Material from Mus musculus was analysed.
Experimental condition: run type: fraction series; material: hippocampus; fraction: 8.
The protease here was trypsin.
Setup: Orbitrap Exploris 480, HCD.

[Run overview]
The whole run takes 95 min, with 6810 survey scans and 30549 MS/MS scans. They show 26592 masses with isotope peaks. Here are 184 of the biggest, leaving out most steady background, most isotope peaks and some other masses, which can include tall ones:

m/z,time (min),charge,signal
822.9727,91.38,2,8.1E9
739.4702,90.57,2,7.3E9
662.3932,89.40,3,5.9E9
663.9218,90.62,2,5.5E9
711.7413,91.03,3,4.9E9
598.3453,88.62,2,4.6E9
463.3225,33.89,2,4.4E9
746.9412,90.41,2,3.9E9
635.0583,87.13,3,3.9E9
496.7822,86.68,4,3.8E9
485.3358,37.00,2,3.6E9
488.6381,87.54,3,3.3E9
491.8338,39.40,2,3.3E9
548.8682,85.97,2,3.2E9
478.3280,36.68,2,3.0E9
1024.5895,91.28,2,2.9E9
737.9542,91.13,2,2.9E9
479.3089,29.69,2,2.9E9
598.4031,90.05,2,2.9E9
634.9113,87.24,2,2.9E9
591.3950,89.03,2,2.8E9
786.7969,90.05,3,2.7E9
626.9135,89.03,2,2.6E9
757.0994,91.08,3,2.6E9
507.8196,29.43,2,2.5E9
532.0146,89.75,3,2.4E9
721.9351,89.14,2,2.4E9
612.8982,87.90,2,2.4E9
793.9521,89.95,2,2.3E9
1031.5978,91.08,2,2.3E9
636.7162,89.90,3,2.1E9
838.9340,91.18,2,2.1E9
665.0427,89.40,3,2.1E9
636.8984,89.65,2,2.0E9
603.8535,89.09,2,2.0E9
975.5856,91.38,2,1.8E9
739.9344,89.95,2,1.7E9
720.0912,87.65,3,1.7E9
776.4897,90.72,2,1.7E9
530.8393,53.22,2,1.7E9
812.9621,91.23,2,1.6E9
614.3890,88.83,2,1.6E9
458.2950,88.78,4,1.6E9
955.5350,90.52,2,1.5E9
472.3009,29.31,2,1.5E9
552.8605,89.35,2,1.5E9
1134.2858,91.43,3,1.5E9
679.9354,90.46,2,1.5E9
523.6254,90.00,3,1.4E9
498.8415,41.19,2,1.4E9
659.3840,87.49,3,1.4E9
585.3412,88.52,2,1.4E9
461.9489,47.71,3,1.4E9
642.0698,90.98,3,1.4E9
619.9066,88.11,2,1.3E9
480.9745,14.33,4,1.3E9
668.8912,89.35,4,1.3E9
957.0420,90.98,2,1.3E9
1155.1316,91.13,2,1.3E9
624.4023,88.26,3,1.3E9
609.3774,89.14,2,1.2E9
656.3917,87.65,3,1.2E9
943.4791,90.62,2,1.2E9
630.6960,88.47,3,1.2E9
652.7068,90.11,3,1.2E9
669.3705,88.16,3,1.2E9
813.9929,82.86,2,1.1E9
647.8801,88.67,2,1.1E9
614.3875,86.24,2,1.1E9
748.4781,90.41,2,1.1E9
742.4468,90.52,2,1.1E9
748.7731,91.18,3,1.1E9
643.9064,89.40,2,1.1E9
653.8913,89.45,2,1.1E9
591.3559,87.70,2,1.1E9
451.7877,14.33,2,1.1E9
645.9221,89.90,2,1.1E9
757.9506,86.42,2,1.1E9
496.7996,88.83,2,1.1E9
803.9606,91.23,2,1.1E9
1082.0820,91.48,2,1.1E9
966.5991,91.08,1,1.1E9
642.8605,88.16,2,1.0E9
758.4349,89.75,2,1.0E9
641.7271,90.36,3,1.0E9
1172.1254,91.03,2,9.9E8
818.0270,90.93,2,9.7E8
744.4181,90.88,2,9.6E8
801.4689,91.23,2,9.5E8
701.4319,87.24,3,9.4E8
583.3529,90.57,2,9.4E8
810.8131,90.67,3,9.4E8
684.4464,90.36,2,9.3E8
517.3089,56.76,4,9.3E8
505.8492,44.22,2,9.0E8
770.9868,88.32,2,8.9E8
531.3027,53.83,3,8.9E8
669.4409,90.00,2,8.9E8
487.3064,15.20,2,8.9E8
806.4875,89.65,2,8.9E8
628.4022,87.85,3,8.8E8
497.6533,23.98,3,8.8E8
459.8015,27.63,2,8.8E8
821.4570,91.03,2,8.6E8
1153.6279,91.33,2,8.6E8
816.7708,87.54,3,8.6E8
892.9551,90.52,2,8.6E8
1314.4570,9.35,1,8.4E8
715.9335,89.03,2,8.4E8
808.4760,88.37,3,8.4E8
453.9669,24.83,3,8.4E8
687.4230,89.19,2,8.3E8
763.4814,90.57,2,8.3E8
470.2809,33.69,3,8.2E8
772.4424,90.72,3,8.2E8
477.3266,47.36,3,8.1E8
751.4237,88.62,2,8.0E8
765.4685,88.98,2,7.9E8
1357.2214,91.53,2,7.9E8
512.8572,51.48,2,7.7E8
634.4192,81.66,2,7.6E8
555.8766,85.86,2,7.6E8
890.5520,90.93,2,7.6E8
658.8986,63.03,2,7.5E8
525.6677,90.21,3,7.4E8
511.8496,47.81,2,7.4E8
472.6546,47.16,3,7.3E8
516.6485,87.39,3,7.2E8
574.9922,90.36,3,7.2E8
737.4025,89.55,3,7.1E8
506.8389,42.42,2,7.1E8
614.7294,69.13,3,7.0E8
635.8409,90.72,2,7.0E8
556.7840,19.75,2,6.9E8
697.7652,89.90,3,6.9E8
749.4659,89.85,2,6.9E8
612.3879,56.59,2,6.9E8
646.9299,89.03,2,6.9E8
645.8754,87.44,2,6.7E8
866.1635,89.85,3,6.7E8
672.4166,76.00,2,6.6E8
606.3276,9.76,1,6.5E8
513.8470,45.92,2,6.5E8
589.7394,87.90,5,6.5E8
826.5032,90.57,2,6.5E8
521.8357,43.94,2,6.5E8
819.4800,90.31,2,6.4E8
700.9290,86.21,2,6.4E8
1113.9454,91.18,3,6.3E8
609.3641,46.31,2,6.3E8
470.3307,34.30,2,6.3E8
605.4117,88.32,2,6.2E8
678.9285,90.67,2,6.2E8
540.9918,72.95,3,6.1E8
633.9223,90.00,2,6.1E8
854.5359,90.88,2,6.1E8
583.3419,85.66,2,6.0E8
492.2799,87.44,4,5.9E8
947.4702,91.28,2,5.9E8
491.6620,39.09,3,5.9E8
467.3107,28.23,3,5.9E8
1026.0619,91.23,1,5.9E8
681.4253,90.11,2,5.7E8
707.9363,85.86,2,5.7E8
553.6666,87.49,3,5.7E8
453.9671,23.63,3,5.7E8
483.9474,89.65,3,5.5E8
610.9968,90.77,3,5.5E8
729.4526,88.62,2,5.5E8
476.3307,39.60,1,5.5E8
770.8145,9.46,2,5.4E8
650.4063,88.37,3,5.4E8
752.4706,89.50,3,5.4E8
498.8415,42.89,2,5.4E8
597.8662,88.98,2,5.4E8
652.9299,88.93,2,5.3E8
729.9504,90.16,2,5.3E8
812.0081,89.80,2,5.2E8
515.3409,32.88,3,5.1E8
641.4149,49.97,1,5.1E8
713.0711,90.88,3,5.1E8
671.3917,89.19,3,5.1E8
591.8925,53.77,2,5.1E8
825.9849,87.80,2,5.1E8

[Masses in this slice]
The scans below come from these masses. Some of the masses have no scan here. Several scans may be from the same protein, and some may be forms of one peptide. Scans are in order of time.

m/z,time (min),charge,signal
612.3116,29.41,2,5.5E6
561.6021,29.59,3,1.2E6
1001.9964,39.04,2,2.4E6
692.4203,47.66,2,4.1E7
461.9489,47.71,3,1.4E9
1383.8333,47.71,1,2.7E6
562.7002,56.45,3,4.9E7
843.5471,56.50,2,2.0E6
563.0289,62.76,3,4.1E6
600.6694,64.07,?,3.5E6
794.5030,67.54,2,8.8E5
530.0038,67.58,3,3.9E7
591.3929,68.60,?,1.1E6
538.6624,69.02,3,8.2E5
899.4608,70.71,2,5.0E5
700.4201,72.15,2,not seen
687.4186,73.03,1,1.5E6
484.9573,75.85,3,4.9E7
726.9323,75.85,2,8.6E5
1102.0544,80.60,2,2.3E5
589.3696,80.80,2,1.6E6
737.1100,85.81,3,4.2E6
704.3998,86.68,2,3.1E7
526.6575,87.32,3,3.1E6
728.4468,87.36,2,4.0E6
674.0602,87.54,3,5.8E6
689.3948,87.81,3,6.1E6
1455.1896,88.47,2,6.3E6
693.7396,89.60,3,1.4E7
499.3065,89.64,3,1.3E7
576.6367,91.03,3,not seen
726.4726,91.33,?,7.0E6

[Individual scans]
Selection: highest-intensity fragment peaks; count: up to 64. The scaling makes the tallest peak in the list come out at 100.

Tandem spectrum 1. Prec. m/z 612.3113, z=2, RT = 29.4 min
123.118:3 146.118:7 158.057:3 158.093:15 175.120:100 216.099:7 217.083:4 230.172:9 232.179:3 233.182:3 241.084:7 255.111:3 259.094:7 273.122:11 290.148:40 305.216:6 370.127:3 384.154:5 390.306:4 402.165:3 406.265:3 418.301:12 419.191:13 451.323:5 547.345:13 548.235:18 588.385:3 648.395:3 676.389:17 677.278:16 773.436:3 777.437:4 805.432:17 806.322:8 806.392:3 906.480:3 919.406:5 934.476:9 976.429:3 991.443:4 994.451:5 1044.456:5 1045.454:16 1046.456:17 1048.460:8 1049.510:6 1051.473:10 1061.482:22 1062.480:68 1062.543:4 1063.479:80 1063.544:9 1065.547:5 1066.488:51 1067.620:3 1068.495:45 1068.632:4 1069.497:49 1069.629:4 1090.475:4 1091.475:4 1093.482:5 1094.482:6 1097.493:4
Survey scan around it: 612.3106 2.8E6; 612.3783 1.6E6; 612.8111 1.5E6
Suggested sequence: [TMTpro]-LEEEEDR
Match confidence: 99%
Source protein: SH3 and multiple ankyrin repeat domains protein 2 (Shank2, Q80Z38) (or a close relative)
What each peak is: y1-NH3 = 158.093, y1 = 175.120, y2-NH3 = 273.122, y2 = 290.148, tag ion = 305.216, a1 = 390.306, y3-NH3 = 402.165, b1 = 418.301, y3 = 419.191, b2 = 547.345, y4 = 548.235, a3 = 648.395, b3 = 676.389, y5 = 677.278, a4 = 777.437, b4 = 805.432, y6 = 806.322, a5 = 906.480, b5 = 934.476, b6 = 1049.510

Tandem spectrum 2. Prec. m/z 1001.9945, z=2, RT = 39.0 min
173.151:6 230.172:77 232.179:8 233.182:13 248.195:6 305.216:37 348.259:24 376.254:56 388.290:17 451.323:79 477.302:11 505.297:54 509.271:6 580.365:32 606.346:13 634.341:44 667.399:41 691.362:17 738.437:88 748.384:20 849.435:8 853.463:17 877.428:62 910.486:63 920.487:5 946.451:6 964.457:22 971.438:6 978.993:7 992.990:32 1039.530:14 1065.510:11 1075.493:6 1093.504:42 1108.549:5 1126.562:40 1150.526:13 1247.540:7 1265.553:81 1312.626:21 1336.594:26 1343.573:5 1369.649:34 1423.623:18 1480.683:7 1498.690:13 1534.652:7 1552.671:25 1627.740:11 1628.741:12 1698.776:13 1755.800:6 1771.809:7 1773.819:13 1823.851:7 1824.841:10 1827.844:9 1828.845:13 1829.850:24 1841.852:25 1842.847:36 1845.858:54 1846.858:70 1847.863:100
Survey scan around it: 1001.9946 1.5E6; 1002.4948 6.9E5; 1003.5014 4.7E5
Suggested sequence: [TMTpro]-AEEGGESEGDASEK[TMTpro]
Match confidence: 99%
Source protein: 17S U2 SnRNP complex component HTATSF1 (Htatsf1, Q8BGC0)
What each peak is: tag ion = 305.216, a1 = 348.259, b1 = 376.254, y1 = 451.323, a2 = 477.302, b2 = 505.297, y2 = 580.365, a3 = 606.346, b3 = 634.341, y3 = 667.399, b4 = 691.362, y4 = 738.437, b5 = 748.384, a6 = 849.435, y5 = 853.463, b6 = 877.428, y6 = 910.486, b7-H2O = 946.451, b7 = 964.457, precursor-H2O^2 = 992.990, y7 = 1039.530, a8 = 1065.510, b8-H2O = 1075.493, b8 = 1093.504, y8-H2O = 1108.549, y8 = 1126.562, b9 = 1150.526, b10-H2O = 1247.540, b10 = 1265.553, y10 = 1312.626, b11 = 1336.594, y11 = 1369.649, b12 = 1423.623, y12-H2O = 1480.683, y12 = 1498.690, b13-H2O = 1534.652, b13 = 1552.671, y13 = 1627.740, y13 13C = 1628.741

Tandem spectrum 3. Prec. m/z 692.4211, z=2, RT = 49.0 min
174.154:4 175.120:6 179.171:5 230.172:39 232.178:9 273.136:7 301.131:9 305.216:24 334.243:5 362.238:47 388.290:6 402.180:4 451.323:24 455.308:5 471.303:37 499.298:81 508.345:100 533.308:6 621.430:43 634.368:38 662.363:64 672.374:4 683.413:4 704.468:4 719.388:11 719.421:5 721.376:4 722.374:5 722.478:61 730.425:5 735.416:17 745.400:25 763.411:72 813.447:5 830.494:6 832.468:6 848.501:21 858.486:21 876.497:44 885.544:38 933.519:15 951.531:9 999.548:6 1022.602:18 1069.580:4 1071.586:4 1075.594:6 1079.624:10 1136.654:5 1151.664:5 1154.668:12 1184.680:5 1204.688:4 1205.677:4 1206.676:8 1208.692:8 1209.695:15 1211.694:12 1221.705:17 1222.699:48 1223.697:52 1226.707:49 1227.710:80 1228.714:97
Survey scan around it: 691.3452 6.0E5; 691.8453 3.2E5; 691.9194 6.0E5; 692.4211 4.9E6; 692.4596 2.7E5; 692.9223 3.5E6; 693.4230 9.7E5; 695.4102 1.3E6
Suggested sequence: [TMTpro]-GHYTIGK[TMTpro]
Match confidence: 99%
Source protein: Tubulin alpha-1A chain (Tuba1a, P68369) (or a close relative)
What each peak is: internal HY-CO = 273.136, internal HY = 301.131, tag ion = 305.216, a1 = 334.243, b1 = 362.238, internal HYT = 402.180, y1 = 451.323, a2 = 471.303, b2 = 499.298, y2 = 508.345, y3 = 621.430, a3 = 634.368, b3 = 662.363, precursor-H2O^2 = 683.413, y4-H2O = 704.468, y4 = 722.478, a4 = 735.416, b4-H2O = 745.400, b4 = 763.411, a5 = 848.501, b5-H2O = 858.486, b5 = 876.497, y5 = 885.544, b6 = 933.519, y6 = 1022.602

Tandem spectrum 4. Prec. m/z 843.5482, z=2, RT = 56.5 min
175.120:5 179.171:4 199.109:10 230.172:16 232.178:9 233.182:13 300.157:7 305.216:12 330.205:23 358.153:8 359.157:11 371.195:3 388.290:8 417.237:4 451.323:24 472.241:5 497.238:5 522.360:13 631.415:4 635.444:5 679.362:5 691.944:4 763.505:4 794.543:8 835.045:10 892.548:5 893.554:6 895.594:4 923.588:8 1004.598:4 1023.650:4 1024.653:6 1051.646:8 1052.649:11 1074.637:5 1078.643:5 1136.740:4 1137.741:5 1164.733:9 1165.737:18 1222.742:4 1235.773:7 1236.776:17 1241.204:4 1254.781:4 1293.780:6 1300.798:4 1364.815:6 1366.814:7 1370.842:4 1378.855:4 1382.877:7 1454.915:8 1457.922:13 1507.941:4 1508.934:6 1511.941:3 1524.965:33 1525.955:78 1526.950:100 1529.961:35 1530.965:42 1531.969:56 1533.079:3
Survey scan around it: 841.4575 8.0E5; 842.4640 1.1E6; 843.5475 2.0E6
Suggested sequence: [TMTpro]-GK[TMTpro]EQLAK[TMTpro]
Match confidence: 90%
Source protein: Muscarinic acetylcholine receptor M1 (Chrm1, P12657)
What each peak is: tag ion = 305.216, y1 = 451.323, y2 = 522.360, y3 = 635.444, y4 = 763.505, b2 = 794.543, y5 = 892.548, y5 13C = 893.554, a3 = 895.594, b3 = 923.588, a4 = 1023.650, b4 = 1051.646, a5 = 1136.740, a5 13C = 1137.741, b5 = 1164.733, b6 = 1235.773

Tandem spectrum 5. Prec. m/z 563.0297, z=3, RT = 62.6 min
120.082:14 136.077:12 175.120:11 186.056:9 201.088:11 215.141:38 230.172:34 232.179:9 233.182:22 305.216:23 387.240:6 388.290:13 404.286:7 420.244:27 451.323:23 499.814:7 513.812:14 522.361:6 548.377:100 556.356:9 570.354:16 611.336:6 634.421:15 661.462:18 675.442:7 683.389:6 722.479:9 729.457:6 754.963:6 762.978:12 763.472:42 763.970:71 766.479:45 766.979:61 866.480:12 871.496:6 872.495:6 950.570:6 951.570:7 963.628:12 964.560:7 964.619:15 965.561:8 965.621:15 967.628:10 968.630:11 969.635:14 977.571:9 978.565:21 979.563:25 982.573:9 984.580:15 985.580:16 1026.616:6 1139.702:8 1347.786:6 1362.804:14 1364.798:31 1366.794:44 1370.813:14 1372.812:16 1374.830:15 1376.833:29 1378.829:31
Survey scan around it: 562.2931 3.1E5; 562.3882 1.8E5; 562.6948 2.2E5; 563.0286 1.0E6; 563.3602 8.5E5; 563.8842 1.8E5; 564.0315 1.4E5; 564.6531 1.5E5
Suggested sequence: [TMTpro]-DSSK[TMTpro]LPK[TMTpro]
Match confidence: 95%
Source protein: Cdc42 effector protein 4 (Cdc42ep4, Q9JM96)
What each peak is: tag ion = 305.216, b1 = 420.244, y1 = 451.323, b4^2 = 513.812, y2 = 548.377, b5^2 = 570.354, y6^2 = 634.421, y3 = 661.462, b4 = 1026.616, b5 = 1139.702

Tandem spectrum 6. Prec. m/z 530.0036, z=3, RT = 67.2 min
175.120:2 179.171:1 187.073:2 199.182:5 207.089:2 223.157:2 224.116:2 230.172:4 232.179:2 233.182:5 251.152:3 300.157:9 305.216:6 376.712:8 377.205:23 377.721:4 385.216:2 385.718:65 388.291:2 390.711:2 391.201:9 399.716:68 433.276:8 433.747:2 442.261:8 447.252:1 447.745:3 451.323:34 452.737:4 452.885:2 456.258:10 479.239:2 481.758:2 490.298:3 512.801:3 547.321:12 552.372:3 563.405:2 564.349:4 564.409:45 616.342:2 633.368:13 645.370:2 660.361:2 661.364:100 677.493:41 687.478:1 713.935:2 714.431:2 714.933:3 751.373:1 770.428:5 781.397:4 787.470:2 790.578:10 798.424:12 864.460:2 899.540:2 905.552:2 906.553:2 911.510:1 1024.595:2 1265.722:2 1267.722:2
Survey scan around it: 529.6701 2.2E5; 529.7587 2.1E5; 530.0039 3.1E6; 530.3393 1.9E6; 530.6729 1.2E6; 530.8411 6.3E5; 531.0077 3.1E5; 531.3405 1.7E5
Suggested sequence: [TMTpro]-QGGNHLILK[TMTpro]
Match confidence: 99%
Source protein: SH3 and multiple ankyrin repeat domains protein 2 (Shank2, Q80Z38)
What each peak is: internal HL-CO = 223.157, internal HL = 251.152, tag ion = 305.216, b5-H2O^2 = 390.711, b5-NH3^2 = 391.201, b5^2 = 399.716, b1 = 433.276, b6-H2O^2 = 447.252, b6-NH3^2 = 447.745, y1 = 451.323, b6^2 = 456.258, b2 = 490.298, b7^2 = 512.801, b3 = 547.321, y2 = 564.409, a4 = 633.368, b4 = 661.364, y3 = 677.493, a5 = 770.428, b5-NH3 = 781.397, y4 = 790.578, b5 = 798.424, b6 = 911.510, b7 = 1024.595

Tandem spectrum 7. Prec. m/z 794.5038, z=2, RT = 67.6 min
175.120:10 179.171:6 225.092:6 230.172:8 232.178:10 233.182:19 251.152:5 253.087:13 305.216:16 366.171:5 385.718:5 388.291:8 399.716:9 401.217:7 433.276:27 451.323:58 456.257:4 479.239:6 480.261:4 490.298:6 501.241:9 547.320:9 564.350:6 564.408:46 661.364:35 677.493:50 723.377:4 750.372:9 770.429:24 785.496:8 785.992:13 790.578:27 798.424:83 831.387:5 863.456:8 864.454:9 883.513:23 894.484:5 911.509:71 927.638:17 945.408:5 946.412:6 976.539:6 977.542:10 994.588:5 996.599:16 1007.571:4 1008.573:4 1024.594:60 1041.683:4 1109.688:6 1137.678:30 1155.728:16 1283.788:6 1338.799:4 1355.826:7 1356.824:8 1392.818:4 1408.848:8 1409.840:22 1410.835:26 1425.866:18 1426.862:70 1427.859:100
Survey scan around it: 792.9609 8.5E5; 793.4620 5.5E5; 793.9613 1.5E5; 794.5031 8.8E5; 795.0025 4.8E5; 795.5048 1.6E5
The same neutral mass as scan 6, at another charge and at about the same time. The peaks in common include scan 6's b5^2, b6, b6^2, b7, y1, y2, y3 and y4.
Suggested sequence: [TMTpro]-QGGNHLILK[TMTpro]
Match confidence: 99%
Source protein: SH3 and multiple ankyrin repeat domains protein 2 (Shank2, Q80Z38)
What each peak is: internal HL = 251.152, tag ion = 305.216, b5^2 = 399.716, b1 = 433.276, y1 = 451.323, b6^2 = 456.257, b2 = 490.298, b3 = 547.320, y2 = 564.408, b4 = 661.364, y3 = 677.493, a5 = 770.429, precursor-H2O^2 = 785.496, precursor-NH3^2 = 785.992, y4 = 790.578, b5 = 798.424, a6 = 883.513, b6-NH3 = 894.484, b6 = 911.509, y5 = 927.638, a7 = 996.599, b7-NH3 = 1007.571, b7-NH3 13C = 1008.573, b7 = 1024.594, y6 = 1041.683, a8 = 1109.688, b8 = 1137.678, y8 = 1155.728

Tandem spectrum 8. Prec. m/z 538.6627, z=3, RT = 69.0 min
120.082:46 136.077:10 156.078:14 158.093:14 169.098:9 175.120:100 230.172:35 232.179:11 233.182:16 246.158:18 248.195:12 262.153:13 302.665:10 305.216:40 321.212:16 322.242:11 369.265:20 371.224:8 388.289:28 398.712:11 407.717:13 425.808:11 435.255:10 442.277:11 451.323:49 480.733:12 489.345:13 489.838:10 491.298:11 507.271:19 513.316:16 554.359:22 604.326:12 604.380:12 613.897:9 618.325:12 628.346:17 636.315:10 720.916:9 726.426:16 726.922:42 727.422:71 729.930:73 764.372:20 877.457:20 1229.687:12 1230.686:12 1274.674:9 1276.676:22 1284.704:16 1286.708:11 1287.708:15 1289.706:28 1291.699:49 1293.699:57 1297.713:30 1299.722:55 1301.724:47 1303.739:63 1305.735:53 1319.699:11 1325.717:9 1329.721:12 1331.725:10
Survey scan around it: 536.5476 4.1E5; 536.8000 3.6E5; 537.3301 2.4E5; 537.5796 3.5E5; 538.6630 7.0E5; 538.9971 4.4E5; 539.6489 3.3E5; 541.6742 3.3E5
Suggested sequence: [TMTpro]-K[TMTpro]LQEFNAR
Match confidence: 99%
Source protein: Calcium/calmodulin-dependent protein kinase type IV (Camk4, P08414)
What each peak is: immonium F = 120.082, y1-NH3 = 158.093, y1 = 175.120, y2 = 246.158, tag ion = 305.216, b1^2 = 369.265, b2^2 = 425.808, b3^2 = 489.838, y4 = 507.271, b4^2 = 554.359, y5 = 636.315, y6 = 764.372, y7 = 877.457

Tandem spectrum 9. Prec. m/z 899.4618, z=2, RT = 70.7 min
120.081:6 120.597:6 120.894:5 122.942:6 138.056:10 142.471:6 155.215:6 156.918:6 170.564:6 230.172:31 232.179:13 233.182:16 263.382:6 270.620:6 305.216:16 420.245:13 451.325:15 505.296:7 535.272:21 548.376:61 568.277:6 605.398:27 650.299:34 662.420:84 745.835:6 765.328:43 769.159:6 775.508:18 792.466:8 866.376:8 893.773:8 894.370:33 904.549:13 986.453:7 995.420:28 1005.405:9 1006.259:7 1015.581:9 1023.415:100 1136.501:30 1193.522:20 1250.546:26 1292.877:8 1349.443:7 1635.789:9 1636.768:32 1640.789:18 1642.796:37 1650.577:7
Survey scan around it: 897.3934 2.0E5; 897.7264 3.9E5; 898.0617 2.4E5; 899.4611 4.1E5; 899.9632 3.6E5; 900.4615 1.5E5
Suggested sequence: [TMTpro]-DDDDEEIGGPK[TMTpro]
Match confidence: 99%
Source protein: N(alpha)-acetyltransferase 15, NatA auxiliary subunit (Naa15, G3X8Y3)
What each peak is: tag ion = 305.216, b1 = 420.245, y1 = 451.325, b2 = 535.272, y2 = 548.376, y3 = 605.398, b3 = 650.299, y4 = 662.420, b4 = 765.328, y5 = 775.508, a5 = 866.376, b5 = 894.370, y6 = 904.549, a6 = 995.420, b6-H2O = 1005.405, y7-H2O = 1015.581, b6 = 1023.415, b7 = 1136.501, b8 = 1193.522, b9 = 1250.546

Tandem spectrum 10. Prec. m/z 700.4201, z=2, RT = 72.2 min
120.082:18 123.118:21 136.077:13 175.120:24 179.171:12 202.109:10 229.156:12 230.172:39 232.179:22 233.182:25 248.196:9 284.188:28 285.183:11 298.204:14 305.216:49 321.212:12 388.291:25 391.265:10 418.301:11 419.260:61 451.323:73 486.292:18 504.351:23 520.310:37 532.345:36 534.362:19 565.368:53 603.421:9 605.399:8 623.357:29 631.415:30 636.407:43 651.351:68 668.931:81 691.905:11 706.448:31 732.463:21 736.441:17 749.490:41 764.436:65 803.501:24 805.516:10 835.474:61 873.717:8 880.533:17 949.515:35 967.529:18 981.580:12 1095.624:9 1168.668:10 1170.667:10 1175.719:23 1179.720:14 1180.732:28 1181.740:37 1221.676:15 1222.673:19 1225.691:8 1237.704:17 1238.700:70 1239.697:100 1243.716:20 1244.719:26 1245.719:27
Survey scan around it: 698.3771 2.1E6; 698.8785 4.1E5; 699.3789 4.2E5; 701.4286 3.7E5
Suggested sequence: [TMTpro]-NTMLANK[TMTpro]
Match confidence: 99%
Source protein: GDNF family receptor alpha-2 (Gfra2, O08842)
What each peak is: tag ion = 305.216, a1 = 391.265, b1 = 419.260, y1 = 451.323, b2 = 520.310, y2 = 565.368, a3 = 623.357, y3 = 636.407, b3 = 651.351, precursor-NH3^2 = 691.905, y4-NH3 = 732.463, a4 = 736.441, y4 = 749.490, b4 = 764.436, b5 = 835.474, y5 = 880.533, b6 = 949.515, y6 = 981.580

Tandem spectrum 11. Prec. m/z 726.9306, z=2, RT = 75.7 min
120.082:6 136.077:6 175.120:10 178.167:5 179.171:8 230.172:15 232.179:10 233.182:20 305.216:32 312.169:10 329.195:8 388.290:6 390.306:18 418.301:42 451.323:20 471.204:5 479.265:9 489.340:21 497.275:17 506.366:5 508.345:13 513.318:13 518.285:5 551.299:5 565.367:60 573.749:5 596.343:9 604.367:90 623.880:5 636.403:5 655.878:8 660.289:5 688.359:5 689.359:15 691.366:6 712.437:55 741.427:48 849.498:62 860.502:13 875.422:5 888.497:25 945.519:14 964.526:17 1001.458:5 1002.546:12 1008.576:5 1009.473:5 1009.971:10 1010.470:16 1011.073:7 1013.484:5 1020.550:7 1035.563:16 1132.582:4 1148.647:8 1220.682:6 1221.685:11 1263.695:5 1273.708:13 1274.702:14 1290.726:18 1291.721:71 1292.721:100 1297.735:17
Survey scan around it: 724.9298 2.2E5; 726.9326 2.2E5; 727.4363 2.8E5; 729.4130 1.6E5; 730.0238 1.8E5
Suggested sequence: [TMTpro]-LADHFGGK[TMTpro]
Match confidence: 99%
Source protein: Putative RNA-binding protein Luc7-like 2 (Luc7l2, Q7TNC4) (or a close relative)
What each peak is: immonium F = 120.082, tag ion = 305.216, a1 = 390.306, b1 = 418.301, y1 = 451.323, internal ADHF = 471.204, b2 = 489.340, y2 = 508.345, y7^2 = 518.285, y3 = 565.367, b3 = 604.367, y4 = 712.437, b4 = 741.427, y5 = 849.498, a5 = 860.502, b5 = 888.497, b6 = 945.519, y6 = 964.526, b7 = 1002.546, y7 = 1035.563

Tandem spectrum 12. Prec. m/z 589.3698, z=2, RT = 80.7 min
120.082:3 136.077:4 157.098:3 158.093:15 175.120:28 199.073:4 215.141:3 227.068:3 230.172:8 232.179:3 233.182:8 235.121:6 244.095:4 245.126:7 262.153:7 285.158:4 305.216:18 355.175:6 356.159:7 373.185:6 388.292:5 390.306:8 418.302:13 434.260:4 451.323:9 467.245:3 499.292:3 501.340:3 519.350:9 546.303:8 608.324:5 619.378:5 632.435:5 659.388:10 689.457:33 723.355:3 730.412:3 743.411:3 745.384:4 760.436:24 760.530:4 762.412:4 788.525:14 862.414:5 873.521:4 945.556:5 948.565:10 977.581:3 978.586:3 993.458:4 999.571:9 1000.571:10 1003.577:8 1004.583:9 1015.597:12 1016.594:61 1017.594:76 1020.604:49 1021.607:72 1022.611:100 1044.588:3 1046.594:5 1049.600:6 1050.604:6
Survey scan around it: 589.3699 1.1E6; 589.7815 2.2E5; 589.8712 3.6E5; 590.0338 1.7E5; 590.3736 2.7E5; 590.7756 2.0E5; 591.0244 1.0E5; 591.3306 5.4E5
Suggested sequence: [TMTpro]-ITLGVQSR
Match confidence: 99%
Source protein: Mitochondrial adenyl nucleotide antiporter SLC25A25 (Slc25a25, A2ASZ8)
What each peak is: y1-NH3 = 158.093, y1 = 175.120, y2-NH3 = 245.126, y2 = 262.153, internal GVQ = 285.158, tag ion = 305.216, y3-NH3 = 373.185, a1 = 390.306, b1 = 418.302, b2-H2O = 501.340, b2 = 519.350, y5 = 546.303, b3 = 632.435, y6 = 659.388, b4 = 689.457, y7-NH3 = 743.411, y7 = 760.436, a5 = 760.530, b5 = 788.525

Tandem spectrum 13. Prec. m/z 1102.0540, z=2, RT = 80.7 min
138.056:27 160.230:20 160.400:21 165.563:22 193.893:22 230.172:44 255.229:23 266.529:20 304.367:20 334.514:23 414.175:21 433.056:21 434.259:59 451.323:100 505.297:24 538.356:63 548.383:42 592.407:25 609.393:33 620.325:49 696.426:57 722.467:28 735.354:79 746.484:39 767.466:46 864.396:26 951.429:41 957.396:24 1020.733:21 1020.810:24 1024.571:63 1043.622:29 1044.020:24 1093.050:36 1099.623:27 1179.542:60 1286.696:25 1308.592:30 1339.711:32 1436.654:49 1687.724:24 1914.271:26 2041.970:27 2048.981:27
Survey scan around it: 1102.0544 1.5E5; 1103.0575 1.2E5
Suggested sequence: [TMTpro]-EADDESLDEQASASK[TMTpro]
Match confidence: 99%
Source protein: Cdc42 effector protein 4 (Cdc42ep4, Q9JM96)
What each peak is: b1 = 434.259, y1 = 451.323, b2 = 505.297, y2 = 538.356, y3 = 609.393, b3 = 620.325, y4 = 696.426, b4 = 735.354, y5 = 767.466, b5 = 864.396, b6 = 951.429, y7 = 1024.571, precursor-H2O^2 = 1093.050, b8 = 1179.542, b9 = 1308.592, y10 = 1339.711, b10 = 1436.654

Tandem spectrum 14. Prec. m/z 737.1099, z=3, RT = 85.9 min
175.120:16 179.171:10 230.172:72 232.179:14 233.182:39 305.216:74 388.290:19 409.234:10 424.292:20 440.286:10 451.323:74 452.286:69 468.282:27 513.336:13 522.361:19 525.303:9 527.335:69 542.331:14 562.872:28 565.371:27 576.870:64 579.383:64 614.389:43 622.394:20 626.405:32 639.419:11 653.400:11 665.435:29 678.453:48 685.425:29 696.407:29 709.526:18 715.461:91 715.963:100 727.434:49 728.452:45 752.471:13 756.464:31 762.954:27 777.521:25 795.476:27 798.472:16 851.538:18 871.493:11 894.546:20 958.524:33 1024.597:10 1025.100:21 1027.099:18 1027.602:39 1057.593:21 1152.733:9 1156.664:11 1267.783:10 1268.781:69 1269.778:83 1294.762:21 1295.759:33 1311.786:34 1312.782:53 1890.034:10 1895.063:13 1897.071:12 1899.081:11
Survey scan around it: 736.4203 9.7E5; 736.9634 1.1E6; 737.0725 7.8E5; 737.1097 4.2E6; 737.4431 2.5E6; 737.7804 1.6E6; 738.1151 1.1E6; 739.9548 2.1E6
Suggested sequence: [TMTpro]-K[TMTpro]STQVVSDAAYK[TMTpro]
Match confidence: 99%
Source protein: LIM zinc-binding domain-containing Nebulette (Nebl, Q9DC07)
What each peak is: tag ion = 305.216, y1 = 451.323, b4^2 = 527.335, b5^2 = 576.870, y2 = 614.389, b6^2 = 626.405, y3 = 685.425, a1 = 709.526, b8^2 = 727.434, y4 = 756.464, b9^2 = 762.954, b10^2 = 798.472, y5 = 871.493, y6 = 958.524, y7 = 1057.593, b5 = 1152.733, y8 = 1156.664

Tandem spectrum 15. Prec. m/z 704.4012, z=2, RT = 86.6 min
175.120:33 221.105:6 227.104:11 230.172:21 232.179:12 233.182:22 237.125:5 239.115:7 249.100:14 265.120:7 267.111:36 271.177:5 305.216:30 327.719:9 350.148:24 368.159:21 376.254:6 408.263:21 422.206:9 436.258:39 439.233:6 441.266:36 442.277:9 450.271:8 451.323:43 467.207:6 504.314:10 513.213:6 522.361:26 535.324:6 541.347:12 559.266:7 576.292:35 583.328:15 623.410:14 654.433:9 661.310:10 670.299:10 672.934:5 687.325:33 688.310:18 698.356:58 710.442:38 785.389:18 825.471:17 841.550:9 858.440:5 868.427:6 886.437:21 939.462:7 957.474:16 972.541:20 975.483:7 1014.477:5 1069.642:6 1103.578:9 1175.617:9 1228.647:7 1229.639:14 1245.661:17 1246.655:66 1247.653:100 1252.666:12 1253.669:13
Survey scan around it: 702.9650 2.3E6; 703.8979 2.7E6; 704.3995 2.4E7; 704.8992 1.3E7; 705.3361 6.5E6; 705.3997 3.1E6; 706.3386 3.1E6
Suggested sequence: [TMTpro]-MFDSTAK[TMTpro]
Match confidence: 99%
Source protein: A-kinase anchor protein SPHKAP (Sphkap, Q6NSW3)
What each peak is: tag ion = 305.216, a1 = 408.263, b1 = 436.258, y1 = 451.323, y2 = 522.361, b2 = 583.328, y3 = 623.410, b3 = 698.356, y4 = 710.442, b4 = 785.389, y5 = 825.471, a5 = 858.440, b5-H2O = 868.427, b5 = 886.437, b6-H2O = 939.462, b6 = 957.474, y6 = 972.541

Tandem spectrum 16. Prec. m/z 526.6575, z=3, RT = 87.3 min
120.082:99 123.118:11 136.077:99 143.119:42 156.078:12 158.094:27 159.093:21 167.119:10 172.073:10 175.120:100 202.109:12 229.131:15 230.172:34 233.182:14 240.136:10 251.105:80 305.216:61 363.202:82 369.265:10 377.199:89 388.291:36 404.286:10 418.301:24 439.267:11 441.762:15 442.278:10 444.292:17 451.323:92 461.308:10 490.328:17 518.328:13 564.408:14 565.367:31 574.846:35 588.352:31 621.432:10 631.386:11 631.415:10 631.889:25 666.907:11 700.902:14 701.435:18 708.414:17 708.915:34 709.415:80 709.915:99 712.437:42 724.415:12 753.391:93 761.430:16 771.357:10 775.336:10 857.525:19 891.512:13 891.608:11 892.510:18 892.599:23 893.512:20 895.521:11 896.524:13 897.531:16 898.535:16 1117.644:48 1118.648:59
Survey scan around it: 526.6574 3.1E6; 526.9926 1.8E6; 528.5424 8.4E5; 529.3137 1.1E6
Suggested sequence: [TMTpro]-RPYGVITGLAAR
Match confidence: 99%
Source protein: UAP56-interacting factor (Fyttd1, Q91Z49)
What each peak is: immonium Y = 136.077, y1-NH3 = 158.094, y1 = 175.120, y2-NH3 = 229.131, tag ion = 305.216, b5^2 = 439.267, b8^2 = 574.846, y6 = 588.352, b9^2 = 631.386, b10^2 = 666.907, y7 = 701.435, b4-NH3 = 761.430, y9 = 857.525, y11 = 1117.644, y11 13C = 1118.648

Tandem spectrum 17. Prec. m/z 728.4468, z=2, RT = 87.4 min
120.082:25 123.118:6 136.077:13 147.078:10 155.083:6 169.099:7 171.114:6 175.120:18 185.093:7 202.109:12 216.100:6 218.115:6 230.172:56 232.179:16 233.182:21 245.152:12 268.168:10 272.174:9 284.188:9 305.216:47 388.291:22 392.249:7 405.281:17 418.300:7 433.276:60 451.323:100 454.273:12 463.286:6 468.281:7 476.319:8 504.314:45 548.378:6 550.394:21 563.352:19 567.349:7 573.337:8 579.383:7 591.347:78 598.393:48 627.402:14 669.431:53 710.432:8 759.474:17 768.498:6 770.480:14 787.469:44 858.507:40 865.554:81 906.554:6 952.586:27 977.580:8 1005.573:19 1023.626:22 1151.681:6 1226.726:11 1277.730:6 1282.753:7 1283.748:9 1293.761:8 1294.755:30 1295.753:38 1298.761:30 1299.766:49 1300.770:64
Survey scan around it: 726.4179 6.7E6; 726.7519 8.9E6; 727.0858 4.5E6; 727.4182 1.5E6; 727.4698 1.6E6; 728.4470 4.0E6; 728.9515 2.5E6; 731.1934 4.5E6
Suggested sequence: [TMTpro]-QASPVAFK[TMTpro]
Match confidence: 99%
Source protein: Neuropeptide Y receptor type 1 (Npy1r, Q04573)
What each peak is: immonium F = 120.082, internal VA = 171.114, internal SP = 185.093, internal PVA = 268.168, tag ion = 305.216, a1 = 405.281, b1 = 433.276, y1 = 451.323, y6-NH3^2 = 468.281, a2 = 476.319, b2 = 504.314, a3 = 563.352, b3-H2O = 573.337, b3 = 591.347, y2 = 598.393, y3 = 669.431, a5 = 759.474, y4 = 768.498, b5 = 787.469, b6 = 858.507, y5 = 865.554, y6 = 952.586, a7 = 977.580, b7 = 1005.573, y7 = 1023.626

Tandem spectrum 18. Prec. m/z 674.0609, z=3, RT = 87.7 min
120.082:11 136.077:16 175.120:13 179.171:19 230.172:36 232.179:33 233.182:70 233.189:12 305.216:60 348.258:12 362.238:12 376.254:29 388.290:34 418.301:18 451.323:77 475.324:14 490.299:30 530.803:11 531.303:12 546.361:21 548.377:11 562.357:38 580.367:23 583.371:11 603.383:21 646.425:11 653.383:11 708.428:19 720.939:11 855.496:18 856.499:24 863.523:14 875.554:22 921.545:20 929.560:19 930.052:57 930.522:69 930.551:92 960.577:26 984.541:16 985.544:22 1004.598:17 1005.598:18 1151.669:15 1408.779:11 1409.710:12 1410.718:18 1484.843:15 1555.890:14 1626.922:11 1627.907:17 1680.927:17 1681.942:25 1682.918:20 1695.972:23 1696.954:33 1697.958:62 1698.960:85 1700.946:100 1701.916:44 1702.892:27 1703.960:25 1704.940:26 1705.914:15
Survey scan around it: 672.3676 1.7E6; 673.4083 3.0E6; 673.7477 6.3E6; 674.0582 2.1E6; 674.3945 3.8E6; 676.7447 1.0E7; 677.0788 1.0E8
Suggested sequence: [TMTpro]-GISPMNRPPLSDK[TMTpro]
Match confidence: 90%
Source protein: UAP56-interacting factor (Fyttd1, Q91Z49)
What each peak is: tag ion = 305.216, b1 = 362.238, y1 = 451.323, b2 = 475.324, b7^2 = 530.803, b7^2 13C = 531.303, b3 = 562.357, y3 = 653.383, y5 = 863.523, y6 = 960.577

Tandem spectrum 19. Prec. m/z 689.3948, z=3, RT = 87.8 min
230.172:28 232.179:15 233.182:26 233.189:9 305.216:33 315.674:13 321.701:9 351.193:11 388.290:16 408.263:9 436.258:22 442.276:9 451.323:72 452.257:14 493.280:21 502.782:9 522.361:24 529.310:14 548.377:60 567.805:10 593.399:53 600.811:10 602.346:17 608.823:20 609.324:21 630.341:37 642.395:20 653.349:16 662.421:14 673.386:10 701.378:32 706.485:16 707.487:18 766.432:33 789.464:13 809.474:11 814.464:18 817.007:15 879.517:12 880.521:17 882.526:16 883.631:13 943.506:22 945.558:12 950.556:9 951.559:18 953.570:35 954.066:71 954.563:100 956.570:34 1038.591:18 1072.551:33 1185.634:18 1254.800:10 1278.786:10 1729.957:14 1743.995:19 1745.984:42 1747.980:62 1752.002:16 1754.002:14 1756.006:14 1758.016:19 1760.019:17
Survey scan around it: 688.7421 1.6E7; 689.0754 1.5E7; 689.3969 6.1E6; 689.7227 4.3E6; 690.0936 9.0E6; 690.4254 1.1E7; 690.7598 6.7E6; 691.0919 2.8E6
Suggested sequence: [TMTpro]-HSLFNTETAVNPK[TMTpro]
Match confidence: 99%
Source protein: NHS-like protein 2 (Nhsl2, B1AXH1)
What each peak is: tag ion = 305.216, b3^2 = 321.701, b1 = 442.276, y1 = 451.323, b5^2 = 452.257, b6^2 = 502.782, b2 = 529.310, y2 = 548.377, b8-H2O^2 = 608.823, b8-H2O^2 13C = 609.324, b3 = 642.395, b9^2 = 653.349, y3 = 662.421, b4 = 789.464
Looks chimeric with: [TMTpro]-SSSSLLASPSHIAAK[TMTpro], charge 3, m/z 688.74; its peaks: y2 = 522.361, y3 = 593.399, y4 = 706.485, b5 = 766.432, b6 = 879.517, b7 = 950.556

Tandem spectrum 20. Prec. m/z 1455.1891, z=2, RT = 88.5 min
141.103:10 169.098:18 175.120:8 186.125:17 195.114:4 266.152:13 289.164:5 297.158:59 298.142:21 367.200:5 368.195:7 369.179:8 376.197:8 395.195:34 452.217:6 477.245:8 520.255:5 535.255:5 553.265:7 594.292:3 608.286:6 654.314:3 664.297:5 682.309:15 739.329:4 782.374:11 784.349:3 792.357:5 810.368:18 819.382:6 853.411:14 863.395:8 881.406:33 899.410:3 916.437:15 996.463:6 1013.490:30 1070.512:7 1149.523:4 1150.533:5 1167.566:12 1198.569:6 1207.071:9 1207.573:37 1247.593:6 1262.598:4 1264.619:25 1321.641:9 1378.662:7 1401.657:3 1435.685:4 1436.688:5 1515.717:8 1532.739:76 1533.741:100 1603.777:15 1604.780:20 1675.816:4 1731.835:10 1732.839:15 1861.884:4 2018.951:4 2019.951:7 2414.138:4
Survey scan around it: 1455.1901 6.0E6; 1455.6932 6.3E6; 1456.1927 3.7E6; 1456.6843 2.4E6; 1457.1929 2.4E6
Suggested sequence: [Acetyl]-SAPAQPPAEGTEGAAPGGGPPGPPPNMTSNR
Match confidence: 99%
Source protein: Vesicle-associated membrane protein 1 (Vamp1, Q62442)
What each peak is: y1 = 175.120, internal PPA = 266.152, y2 = 289.164, internal PAQ = 297.158, b3 = 298.142, internal APAQ = 368.195, b4 = 369.179, y3 = 376.197, internal PPAE = 395.195, internal PPAEG = 452.217, y4 = 477.245, internal PPAEGT = 553.265, b6 = 594.292, y5 = 608.286, y7 = 819.382, y8-NH3 = 899.410, y8 = 916.437, y9-NH3 = 996.463, y9 = 1013.490, y10 = 1070.512, y11-NH3 = 1150.533, y11 = 1167.566, y26-NH3^2 = 1198.569, y26^2 = 1207.071, y12-NH3 = 1247.593, y27-NH3^2 = 1262.598, y12 = 1264.619, y13 = 1321.641, y14 = 1378.662, y15 = 1435.685, y15 13C = 1436.688, y16-NH3 = 1515.717, y16 = 1532.739, y16 13C = 1533.741, y17 = 1603.777, y17 13C = 1604.780, y19 = 1731.835, y19 13C = 1732.839, y22 = 2018.951, y22 13C = 2019.951

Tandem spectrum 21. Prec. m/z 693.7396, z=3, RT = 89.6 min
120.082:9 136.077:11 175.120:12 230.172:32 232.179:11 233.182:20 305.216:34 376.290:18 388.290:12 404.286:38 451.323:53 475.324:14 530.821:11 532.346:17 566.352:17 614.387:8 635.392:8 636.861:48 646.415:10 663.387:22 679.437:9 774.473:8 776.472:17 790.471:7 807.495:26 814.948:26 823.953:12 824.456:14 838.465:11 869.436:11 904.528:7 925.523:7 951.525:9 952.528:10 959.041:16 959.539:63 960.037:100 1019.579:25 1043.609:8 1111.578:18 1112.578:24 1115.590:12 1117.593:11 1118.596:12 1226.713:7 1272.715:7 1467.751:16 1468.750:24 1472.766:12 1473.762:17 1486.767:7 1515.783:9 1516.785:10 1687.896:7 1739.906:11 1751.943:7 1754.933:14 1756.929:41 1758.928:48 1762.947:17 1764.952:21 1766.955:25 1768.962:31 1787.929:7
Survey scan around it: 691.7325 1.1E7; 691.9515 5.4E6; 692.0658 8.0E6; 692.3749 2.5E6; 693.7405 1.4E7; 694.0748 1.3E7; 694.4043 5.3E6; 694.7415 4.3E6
Suggested sequence: [TMTpro]-VAGMLQRPDQLDK[TMTpro]
Match confidence: 99%
Source protein: Exocyst complex component 3 (Exoc3, Q6KAR6)
What each peak is: tag ion = 305.216, a1 = 376.290, b1 = 404.286, y1 = 451.323, b2 = 475.324, b7^2 = 530.821, b3 = 532.346, y2 = 566.352, a4 = 635.392, b9^2 = 636.861, b4 = 663.387, y3 = 679.437, b5 = 776.472, y4-NH3 = 790.471, y4 = 807.495, b12^2 = 814.948, y12^2 = 838.465, b6 = 904.528, y6 = 1019.579, b7-NH3 = 1043.609, b9 = 1272.715

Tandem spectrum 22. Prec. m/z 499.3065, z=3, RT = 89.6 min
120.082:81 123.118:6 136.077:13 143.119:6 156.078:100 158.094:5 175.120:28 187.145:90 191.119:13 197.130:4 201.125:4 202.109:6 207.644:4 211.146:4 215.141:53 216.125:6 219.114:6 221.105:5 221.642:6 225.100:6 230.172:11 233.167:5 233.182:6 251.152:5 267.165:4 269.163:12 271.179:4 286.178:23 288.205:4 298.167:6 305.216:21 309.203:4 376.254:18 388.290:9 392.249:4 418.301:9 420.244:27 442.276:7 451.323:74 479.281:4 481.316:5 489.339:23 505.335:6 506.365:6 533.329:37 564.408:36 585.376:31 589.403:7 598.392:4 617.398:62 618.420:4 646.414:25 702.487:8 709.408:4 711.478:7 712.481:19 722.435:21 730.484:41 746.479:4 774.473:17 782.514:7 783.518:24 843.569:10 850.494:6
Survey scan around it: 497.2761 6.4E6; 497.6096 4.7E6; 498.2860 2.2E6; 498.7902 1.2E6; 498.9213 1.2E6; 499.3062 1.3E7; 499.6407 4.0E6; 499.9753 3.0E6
Suggested sequence: [TMTpro]-DLLQHSPLLR
Match confidence: 99%
Source protein: Leucine-rich repeat and transmembrane domain-containing protein 2 (Lrtm2, Q8BGX3)
What each peak is: y1-NH3 = 158.094, y1 = 175.120, y2-NH3 = 271.179, y2 = 288.205, tag ion = 305.216, a1 = 392.249, b1 = 420.244, y4-NH3 = 481.316, a2 = 505.335, b2 = 533.329, y5 = 585.376, a3 = 618.420, b3 = 646.414, y6 = 722.435, a4 = 746.479, b4 = 774.473, y7 = 850.494

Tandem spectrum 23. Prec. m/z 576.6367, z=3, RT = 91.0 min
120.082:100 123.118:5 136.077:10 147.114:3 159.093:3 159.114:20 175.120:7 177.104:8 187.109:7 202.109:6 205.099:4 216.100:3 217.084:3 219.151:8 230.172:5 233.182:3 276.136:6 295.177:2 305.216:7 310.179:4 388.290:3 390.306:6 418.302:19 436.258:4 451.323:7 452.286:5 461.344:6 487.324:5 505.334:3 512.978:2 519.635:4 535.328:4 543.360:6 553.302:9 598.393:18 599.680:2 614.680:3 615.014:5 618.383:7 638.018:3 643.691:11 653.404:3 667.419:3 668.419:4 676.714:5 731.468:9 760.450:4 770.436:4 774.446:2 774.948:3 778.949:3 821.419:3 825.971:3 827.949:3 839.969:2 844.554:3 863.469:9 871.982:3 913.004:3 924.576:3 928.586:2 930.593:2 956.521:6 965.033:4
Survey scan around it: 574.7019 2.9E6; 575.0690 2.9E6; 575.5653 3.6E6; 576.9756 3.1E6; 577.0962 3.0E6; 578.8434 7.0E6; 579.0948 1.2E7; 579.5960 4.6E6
Suggested sequence: unknown

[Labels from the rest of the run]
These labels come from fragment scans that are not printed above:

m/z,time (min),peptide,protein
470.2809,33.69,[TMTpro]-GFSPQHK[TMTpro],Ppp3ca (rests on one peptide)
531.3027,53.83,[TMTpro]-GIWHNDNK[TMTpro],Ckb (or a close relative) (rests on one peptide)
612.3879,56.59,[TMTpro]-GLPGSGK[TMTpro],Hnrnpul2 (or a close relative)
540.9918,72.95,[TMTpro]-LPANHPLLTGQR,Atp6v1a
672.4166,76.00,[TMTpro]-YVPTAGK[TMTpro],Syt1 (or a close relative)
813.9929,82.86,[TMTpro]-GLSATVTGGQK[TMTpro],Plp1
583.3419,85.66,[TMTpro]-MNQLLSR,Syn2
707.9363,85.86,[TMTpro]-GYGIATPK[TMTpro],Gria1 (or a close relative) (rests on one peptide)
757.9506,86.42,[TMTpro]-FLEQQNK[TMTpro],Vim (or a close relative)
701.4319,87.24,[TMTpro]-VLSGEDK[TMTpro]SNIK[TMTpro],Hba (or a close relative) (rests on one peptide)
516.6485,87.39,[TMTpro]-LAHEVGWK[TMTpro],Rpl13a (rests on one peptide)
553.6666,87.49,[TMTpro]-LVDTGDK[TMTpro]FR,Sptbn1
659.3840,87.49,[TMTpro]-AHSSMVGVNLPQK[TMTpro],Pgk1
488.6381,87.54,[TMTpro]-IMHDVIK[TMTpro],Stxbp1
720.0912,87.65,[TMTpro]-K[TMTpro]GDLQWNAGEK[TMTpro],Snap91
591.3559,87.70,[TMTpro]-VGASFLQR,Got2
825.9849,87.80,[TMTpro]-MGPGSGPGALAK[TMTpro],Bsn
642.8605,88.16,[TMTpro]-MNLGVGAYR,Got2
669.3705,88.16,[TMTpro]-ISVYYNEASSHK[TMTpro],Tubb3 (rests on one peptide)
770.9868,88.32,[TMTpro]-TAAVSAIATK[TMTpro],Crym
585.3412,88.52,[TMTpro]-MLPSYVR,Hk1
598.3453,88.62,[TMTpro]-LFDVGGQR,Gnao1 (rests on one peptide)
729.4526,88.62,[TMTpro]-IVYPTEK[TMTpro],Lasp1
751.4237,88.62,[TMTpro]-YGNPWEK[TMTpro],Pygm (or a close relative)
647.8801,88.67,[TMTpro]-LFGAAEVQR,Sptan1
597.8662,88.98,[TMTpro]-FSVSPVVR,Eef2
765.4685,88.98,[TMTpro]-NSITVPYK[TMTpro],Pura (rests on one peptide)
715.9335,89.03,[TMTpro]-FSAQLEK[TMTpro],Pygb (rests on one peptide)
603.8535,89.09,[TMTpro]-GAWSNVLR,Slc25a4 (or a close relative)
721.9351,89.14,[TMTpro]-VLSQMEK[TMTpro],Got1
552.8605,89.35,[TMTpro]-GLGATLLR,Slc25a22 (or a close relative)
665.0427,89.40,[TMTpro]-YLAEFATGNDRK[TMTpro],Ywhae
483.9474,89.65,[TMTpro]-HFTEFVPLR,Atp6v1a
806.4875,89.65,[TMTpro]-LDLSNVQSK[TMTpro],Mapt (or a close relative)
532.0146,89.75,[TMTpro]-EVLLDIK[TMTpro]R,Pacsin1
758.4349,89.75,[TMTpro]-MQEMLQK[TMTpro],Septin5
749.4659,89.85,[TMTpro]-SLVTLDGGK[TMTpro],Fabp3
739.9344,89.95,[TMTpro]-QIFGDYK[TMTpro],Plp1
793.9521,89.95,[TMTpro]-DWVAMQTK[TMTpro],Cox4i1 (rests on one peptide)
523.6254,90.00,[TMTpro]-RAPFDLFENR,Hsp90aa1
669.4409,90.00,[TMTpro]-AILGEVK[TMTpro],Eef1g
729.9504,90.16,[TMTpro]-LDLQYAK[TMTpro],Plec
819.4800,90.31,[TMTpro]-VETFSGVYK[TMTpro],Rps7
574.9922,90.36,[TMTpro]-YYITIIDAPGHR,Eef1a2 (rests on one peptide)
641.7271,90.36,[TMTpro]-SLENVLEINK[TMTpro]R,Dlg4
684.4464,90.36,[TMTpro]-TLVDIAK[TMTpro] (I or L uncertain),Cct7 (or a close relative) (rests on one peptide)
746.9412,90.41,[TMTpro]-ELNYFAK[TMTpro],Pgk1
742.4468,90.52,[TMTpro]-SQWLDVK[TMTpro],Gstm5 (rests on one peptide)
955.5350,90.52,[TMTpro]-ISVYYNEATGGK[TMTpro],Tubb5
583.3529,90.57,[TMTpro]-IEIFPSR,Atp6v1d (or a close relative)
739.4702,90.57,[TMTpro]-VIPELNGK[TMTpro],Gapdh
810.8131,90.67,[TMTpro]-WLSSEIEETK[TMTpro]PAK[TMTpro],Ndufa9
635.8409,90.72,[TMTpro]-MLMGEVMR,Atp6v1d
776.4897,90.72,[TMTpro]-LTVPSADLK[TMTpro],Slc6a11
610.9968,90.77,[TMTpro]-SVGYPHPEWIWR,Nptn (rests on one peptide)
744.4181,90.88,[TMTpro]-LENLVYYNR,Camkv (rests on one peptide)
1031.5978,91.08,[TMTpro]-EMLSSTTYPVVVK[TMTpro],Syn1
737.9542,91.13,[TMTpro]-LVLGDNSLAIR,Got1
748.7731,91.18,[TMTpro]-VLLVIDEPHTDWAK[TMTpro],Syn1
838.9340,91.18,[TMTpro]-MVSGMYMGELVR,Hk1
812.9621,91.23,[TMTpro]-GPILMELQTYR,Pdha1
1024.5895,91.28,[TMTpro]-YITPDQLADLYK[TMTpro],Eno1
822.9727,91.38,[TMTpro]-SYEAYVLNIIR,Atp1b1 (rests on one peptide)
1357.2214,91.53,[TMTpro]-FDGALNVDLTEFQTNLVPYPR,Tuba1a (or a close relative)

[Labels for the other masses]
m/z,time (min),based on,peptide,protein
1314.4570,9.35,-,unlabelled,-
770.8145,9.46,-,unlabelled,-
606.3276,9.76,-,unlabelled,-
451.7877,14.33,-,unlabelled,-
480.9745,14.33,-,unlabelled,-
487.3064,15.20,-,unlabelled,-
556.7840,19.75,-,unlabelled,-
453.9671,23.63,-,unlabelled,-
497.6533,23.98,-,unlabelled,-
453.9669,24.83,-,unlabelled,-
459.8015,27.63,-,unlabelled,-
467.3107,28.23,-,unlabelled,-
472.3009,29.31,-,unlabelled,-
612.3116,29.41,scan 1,[TMTpro]-LEEEEDR,Shank2 (or a close relative)
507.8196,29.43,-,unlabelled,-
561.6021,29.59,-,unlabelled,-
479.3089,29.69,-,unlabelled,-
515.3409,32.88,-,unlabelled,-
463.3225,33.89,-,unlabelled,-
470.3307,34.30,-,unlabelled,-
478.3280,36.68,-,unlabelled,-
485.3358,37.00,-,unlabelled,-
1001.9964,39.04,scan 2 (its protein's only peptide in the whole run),[TMTpro]-AEEGGESEGDASEK[TMTpro],Htatsf1 (rests on one peptide)
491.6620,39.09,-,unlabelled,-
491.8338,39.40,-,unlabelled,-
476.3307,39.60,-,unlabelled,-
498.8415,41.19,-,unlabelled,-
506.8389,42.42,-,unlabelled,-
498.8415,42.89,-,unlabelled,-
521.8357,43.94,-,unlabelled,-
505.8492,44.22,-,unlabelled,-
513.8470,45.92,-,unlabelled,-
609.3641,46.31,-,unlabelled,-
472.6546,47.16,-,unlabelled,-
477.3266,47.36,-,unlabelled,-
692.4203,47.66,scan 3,[TMTpro]-GHYTIGK[TMTpro],Tuba1a (or a close relative)
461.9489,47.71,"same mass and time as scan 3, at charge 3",[TMTpro]-GHYTIGK[TMTpro],Tuba1a (or a close relative)
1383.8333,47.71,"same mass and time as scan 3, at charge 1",[TMTpro]-GHYTIGK[TMTpro],Tuba1a (or a close relative)
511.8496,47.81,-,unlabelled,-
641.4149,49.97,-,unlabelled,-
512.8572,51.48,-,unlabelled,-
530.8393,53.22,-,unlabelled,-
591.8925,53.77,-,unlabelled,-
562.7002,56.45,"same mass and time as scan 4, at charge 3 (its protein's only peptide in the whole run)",[TMTpro]-GK[TMTpro]EQLAK[TMTpro],Chrm1 (rests on one peptide)
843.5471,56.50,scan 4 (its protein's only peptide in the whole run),[TMTpro]-GK[TMTpro]EQLAK[TMTpro],Chrm1 (rests on one peptide)
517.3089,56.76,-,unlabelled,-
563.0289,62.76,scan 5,[TMTpro]-DSSK[TMTpro]LPK[TMTpro],Cdc42ep4
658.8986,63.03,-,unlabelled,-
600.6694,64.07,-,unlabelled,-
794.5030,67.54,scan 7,[TMTpro]-QGGNHLILK[TMTpro],Shank2
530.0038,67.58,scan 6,[TMTpro]-QGGNHLILK[TMTpro],Shank2
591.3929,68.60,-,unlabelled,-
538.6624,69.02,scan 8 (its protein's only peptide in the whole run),[TMTpro]-K[TMTpro]LQEFNAR,Camk4 (rests on one peptide)
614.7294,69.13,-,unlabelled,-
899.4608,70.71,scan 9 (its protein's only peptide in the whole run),[TMTpro]-DDDDEEIGGPK[TMTpro],Naa15 (rests on one peptide)
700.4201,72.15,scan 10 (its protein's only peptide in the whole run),[TMTpro]-NTMLANK[TMTpro],Gfra2 (rests on one peptide)
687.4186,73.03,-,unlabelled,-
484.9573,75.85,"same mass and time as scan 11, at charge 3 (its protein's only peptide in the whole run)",[TMTpro]-LADHFGGK[TMTpro],Luc7l2 (or a close relative) (rests on one peptide)
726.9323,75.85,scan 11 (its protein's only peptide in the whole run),[TMTpro]-LADHFGGK[TMTpro],Luc7l2 (or a close relative) (rests on one peptide)
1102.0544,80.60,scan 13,[TMTpro]-EADDESLDEQASASK[TMTpro],Cdc42ep4
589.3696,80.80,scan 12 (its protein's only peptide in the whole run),[TMTpro]-ITLGVQSR,Slc25a25 (rests on one peptide)
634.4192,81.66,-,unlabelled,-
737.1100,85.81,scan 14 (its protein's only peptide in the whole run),[TMTpro]-K[TMTpro]STQVVSDAAYK[TMTpro],Nebl (rests on one peptide)
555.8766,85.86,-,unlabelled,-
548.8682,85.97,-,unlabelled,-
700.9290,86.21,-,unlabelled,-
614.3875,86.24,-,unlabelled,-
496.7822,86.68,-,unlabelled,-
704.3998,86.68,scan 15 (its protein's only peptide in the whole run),[TMTpro]-MFDSTAK[TMTpro],Sphkap (rests on one peptide)
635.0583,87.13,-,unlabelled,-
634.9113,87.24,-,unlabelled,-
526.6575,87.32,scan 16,[TMTpro]-RPYGVITGLAAR,Fyttd1
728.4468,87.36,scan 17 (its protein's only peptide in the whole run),[TMTpro]-QASPVAFK[TMTpro],Npy1r (rests on one peptide)
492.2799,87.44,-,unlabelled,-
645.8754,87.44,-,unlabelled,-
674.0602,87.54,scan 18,[TMTpro]-GISPMNRPPLSDK[TMTpro],Fyttd1
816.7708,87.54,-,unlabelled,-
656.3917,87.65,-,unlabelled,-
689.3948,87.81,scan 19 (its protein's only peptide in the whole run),[TMTpro]-HSLFNTETAVNPK[TMTpro],Nhsl2 (rests on one peptide)
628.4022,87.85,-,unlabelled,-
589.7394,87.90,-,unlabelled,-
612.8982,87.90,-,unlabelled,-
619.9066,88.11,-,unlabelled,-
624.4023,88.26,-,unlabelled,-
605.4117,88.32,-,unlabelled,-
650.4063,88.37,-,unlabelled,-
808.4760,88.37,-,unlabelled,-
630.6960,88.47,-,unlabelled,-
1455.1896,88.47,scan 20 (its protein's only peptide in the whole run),[Acetyl]-SAPAQPPAEGTEGAAPGGGPPGPPPNMTSNR,Vamp1 (rests on one peptide)
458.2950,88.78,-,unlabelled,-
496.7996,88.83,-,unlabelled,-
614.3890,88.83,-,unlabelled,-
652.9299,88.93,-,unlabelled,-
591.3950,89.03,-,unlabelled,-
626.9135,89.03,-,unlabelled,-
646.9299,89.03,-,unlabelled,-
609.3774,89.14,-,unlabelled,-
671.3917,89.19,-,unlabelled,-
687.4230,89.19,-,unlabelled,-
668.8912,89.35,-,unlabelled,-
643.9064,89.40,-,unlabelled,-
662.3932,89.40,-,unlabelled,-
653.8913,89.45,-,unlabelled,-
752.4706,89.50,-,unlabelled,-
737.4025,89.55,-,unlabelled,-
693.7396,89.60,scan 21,[TMTpro]-VAGMLQRPDQLDK[TMTpro],Exoc3
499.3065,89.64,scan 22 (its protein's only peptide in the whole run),[TMTpro]-DLLQHSPLLR,Lrtm2 (rests on one peptide)
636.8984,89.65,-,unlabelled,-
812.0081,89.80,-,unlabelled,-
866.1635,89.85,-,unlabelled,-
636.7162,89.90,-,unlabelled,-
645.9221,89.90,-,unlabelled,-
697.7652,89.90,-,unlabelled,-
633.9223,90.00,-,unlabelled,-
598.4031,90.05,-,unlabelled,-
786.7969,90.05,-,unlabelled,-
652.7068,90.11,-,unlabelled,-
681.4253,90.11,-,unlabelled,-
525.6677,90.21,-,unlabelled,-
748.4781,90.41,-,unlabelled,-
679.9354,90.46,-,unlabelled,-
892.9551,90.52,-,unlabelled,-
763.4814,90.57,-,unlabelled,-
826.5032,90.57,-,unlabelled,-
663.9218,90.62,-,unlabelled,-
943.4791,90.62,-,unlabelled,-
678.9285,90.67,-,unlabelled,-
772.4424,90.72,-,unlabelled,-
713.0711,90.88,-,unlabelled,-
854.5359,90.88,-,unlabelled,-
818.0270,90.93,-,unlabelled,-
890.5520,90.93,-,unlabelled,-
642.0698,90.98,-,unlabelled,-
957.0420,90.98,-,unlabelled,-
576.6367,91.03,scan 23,unlabelled,-
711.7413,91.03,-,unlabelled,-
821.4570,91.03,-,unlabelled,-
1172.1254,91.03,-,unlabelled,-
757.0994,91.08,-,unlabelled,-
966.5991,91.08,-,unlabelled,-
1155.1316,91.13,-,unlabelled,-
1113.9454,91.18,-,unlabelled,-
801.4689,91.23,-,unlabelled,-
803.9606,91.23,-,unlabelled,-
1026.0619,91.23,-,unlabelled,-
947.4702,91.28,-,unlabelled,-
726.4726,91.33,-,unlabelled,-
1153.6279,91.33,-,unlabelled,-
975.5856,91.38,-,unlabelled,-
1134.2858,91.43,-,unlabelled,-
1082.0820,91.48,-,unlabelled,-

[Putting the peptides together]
- Scans 1, 6 and 7: 2 peptides of SH3 and multiple ankyrin repeat domains protein 2 (Shank2, Q80Z38). These scans cover residues 328-336 and 953-959 of its 1476 residues. 1 of the peptides could also come from a close relative.
- Scans 5 and 13: 2 peptides of Cdc42 effector protein 4 (Cdc42ep4, Q9JM96). These scans cover residues 59-73 and 129-135 of its 349 residues.
- Scans 16 and 18: 2 peptides of UAP56-interacting factor (Fyttd1, Q91Z49). These scans cover residues 96-107 and 115-127 of its 317 residues.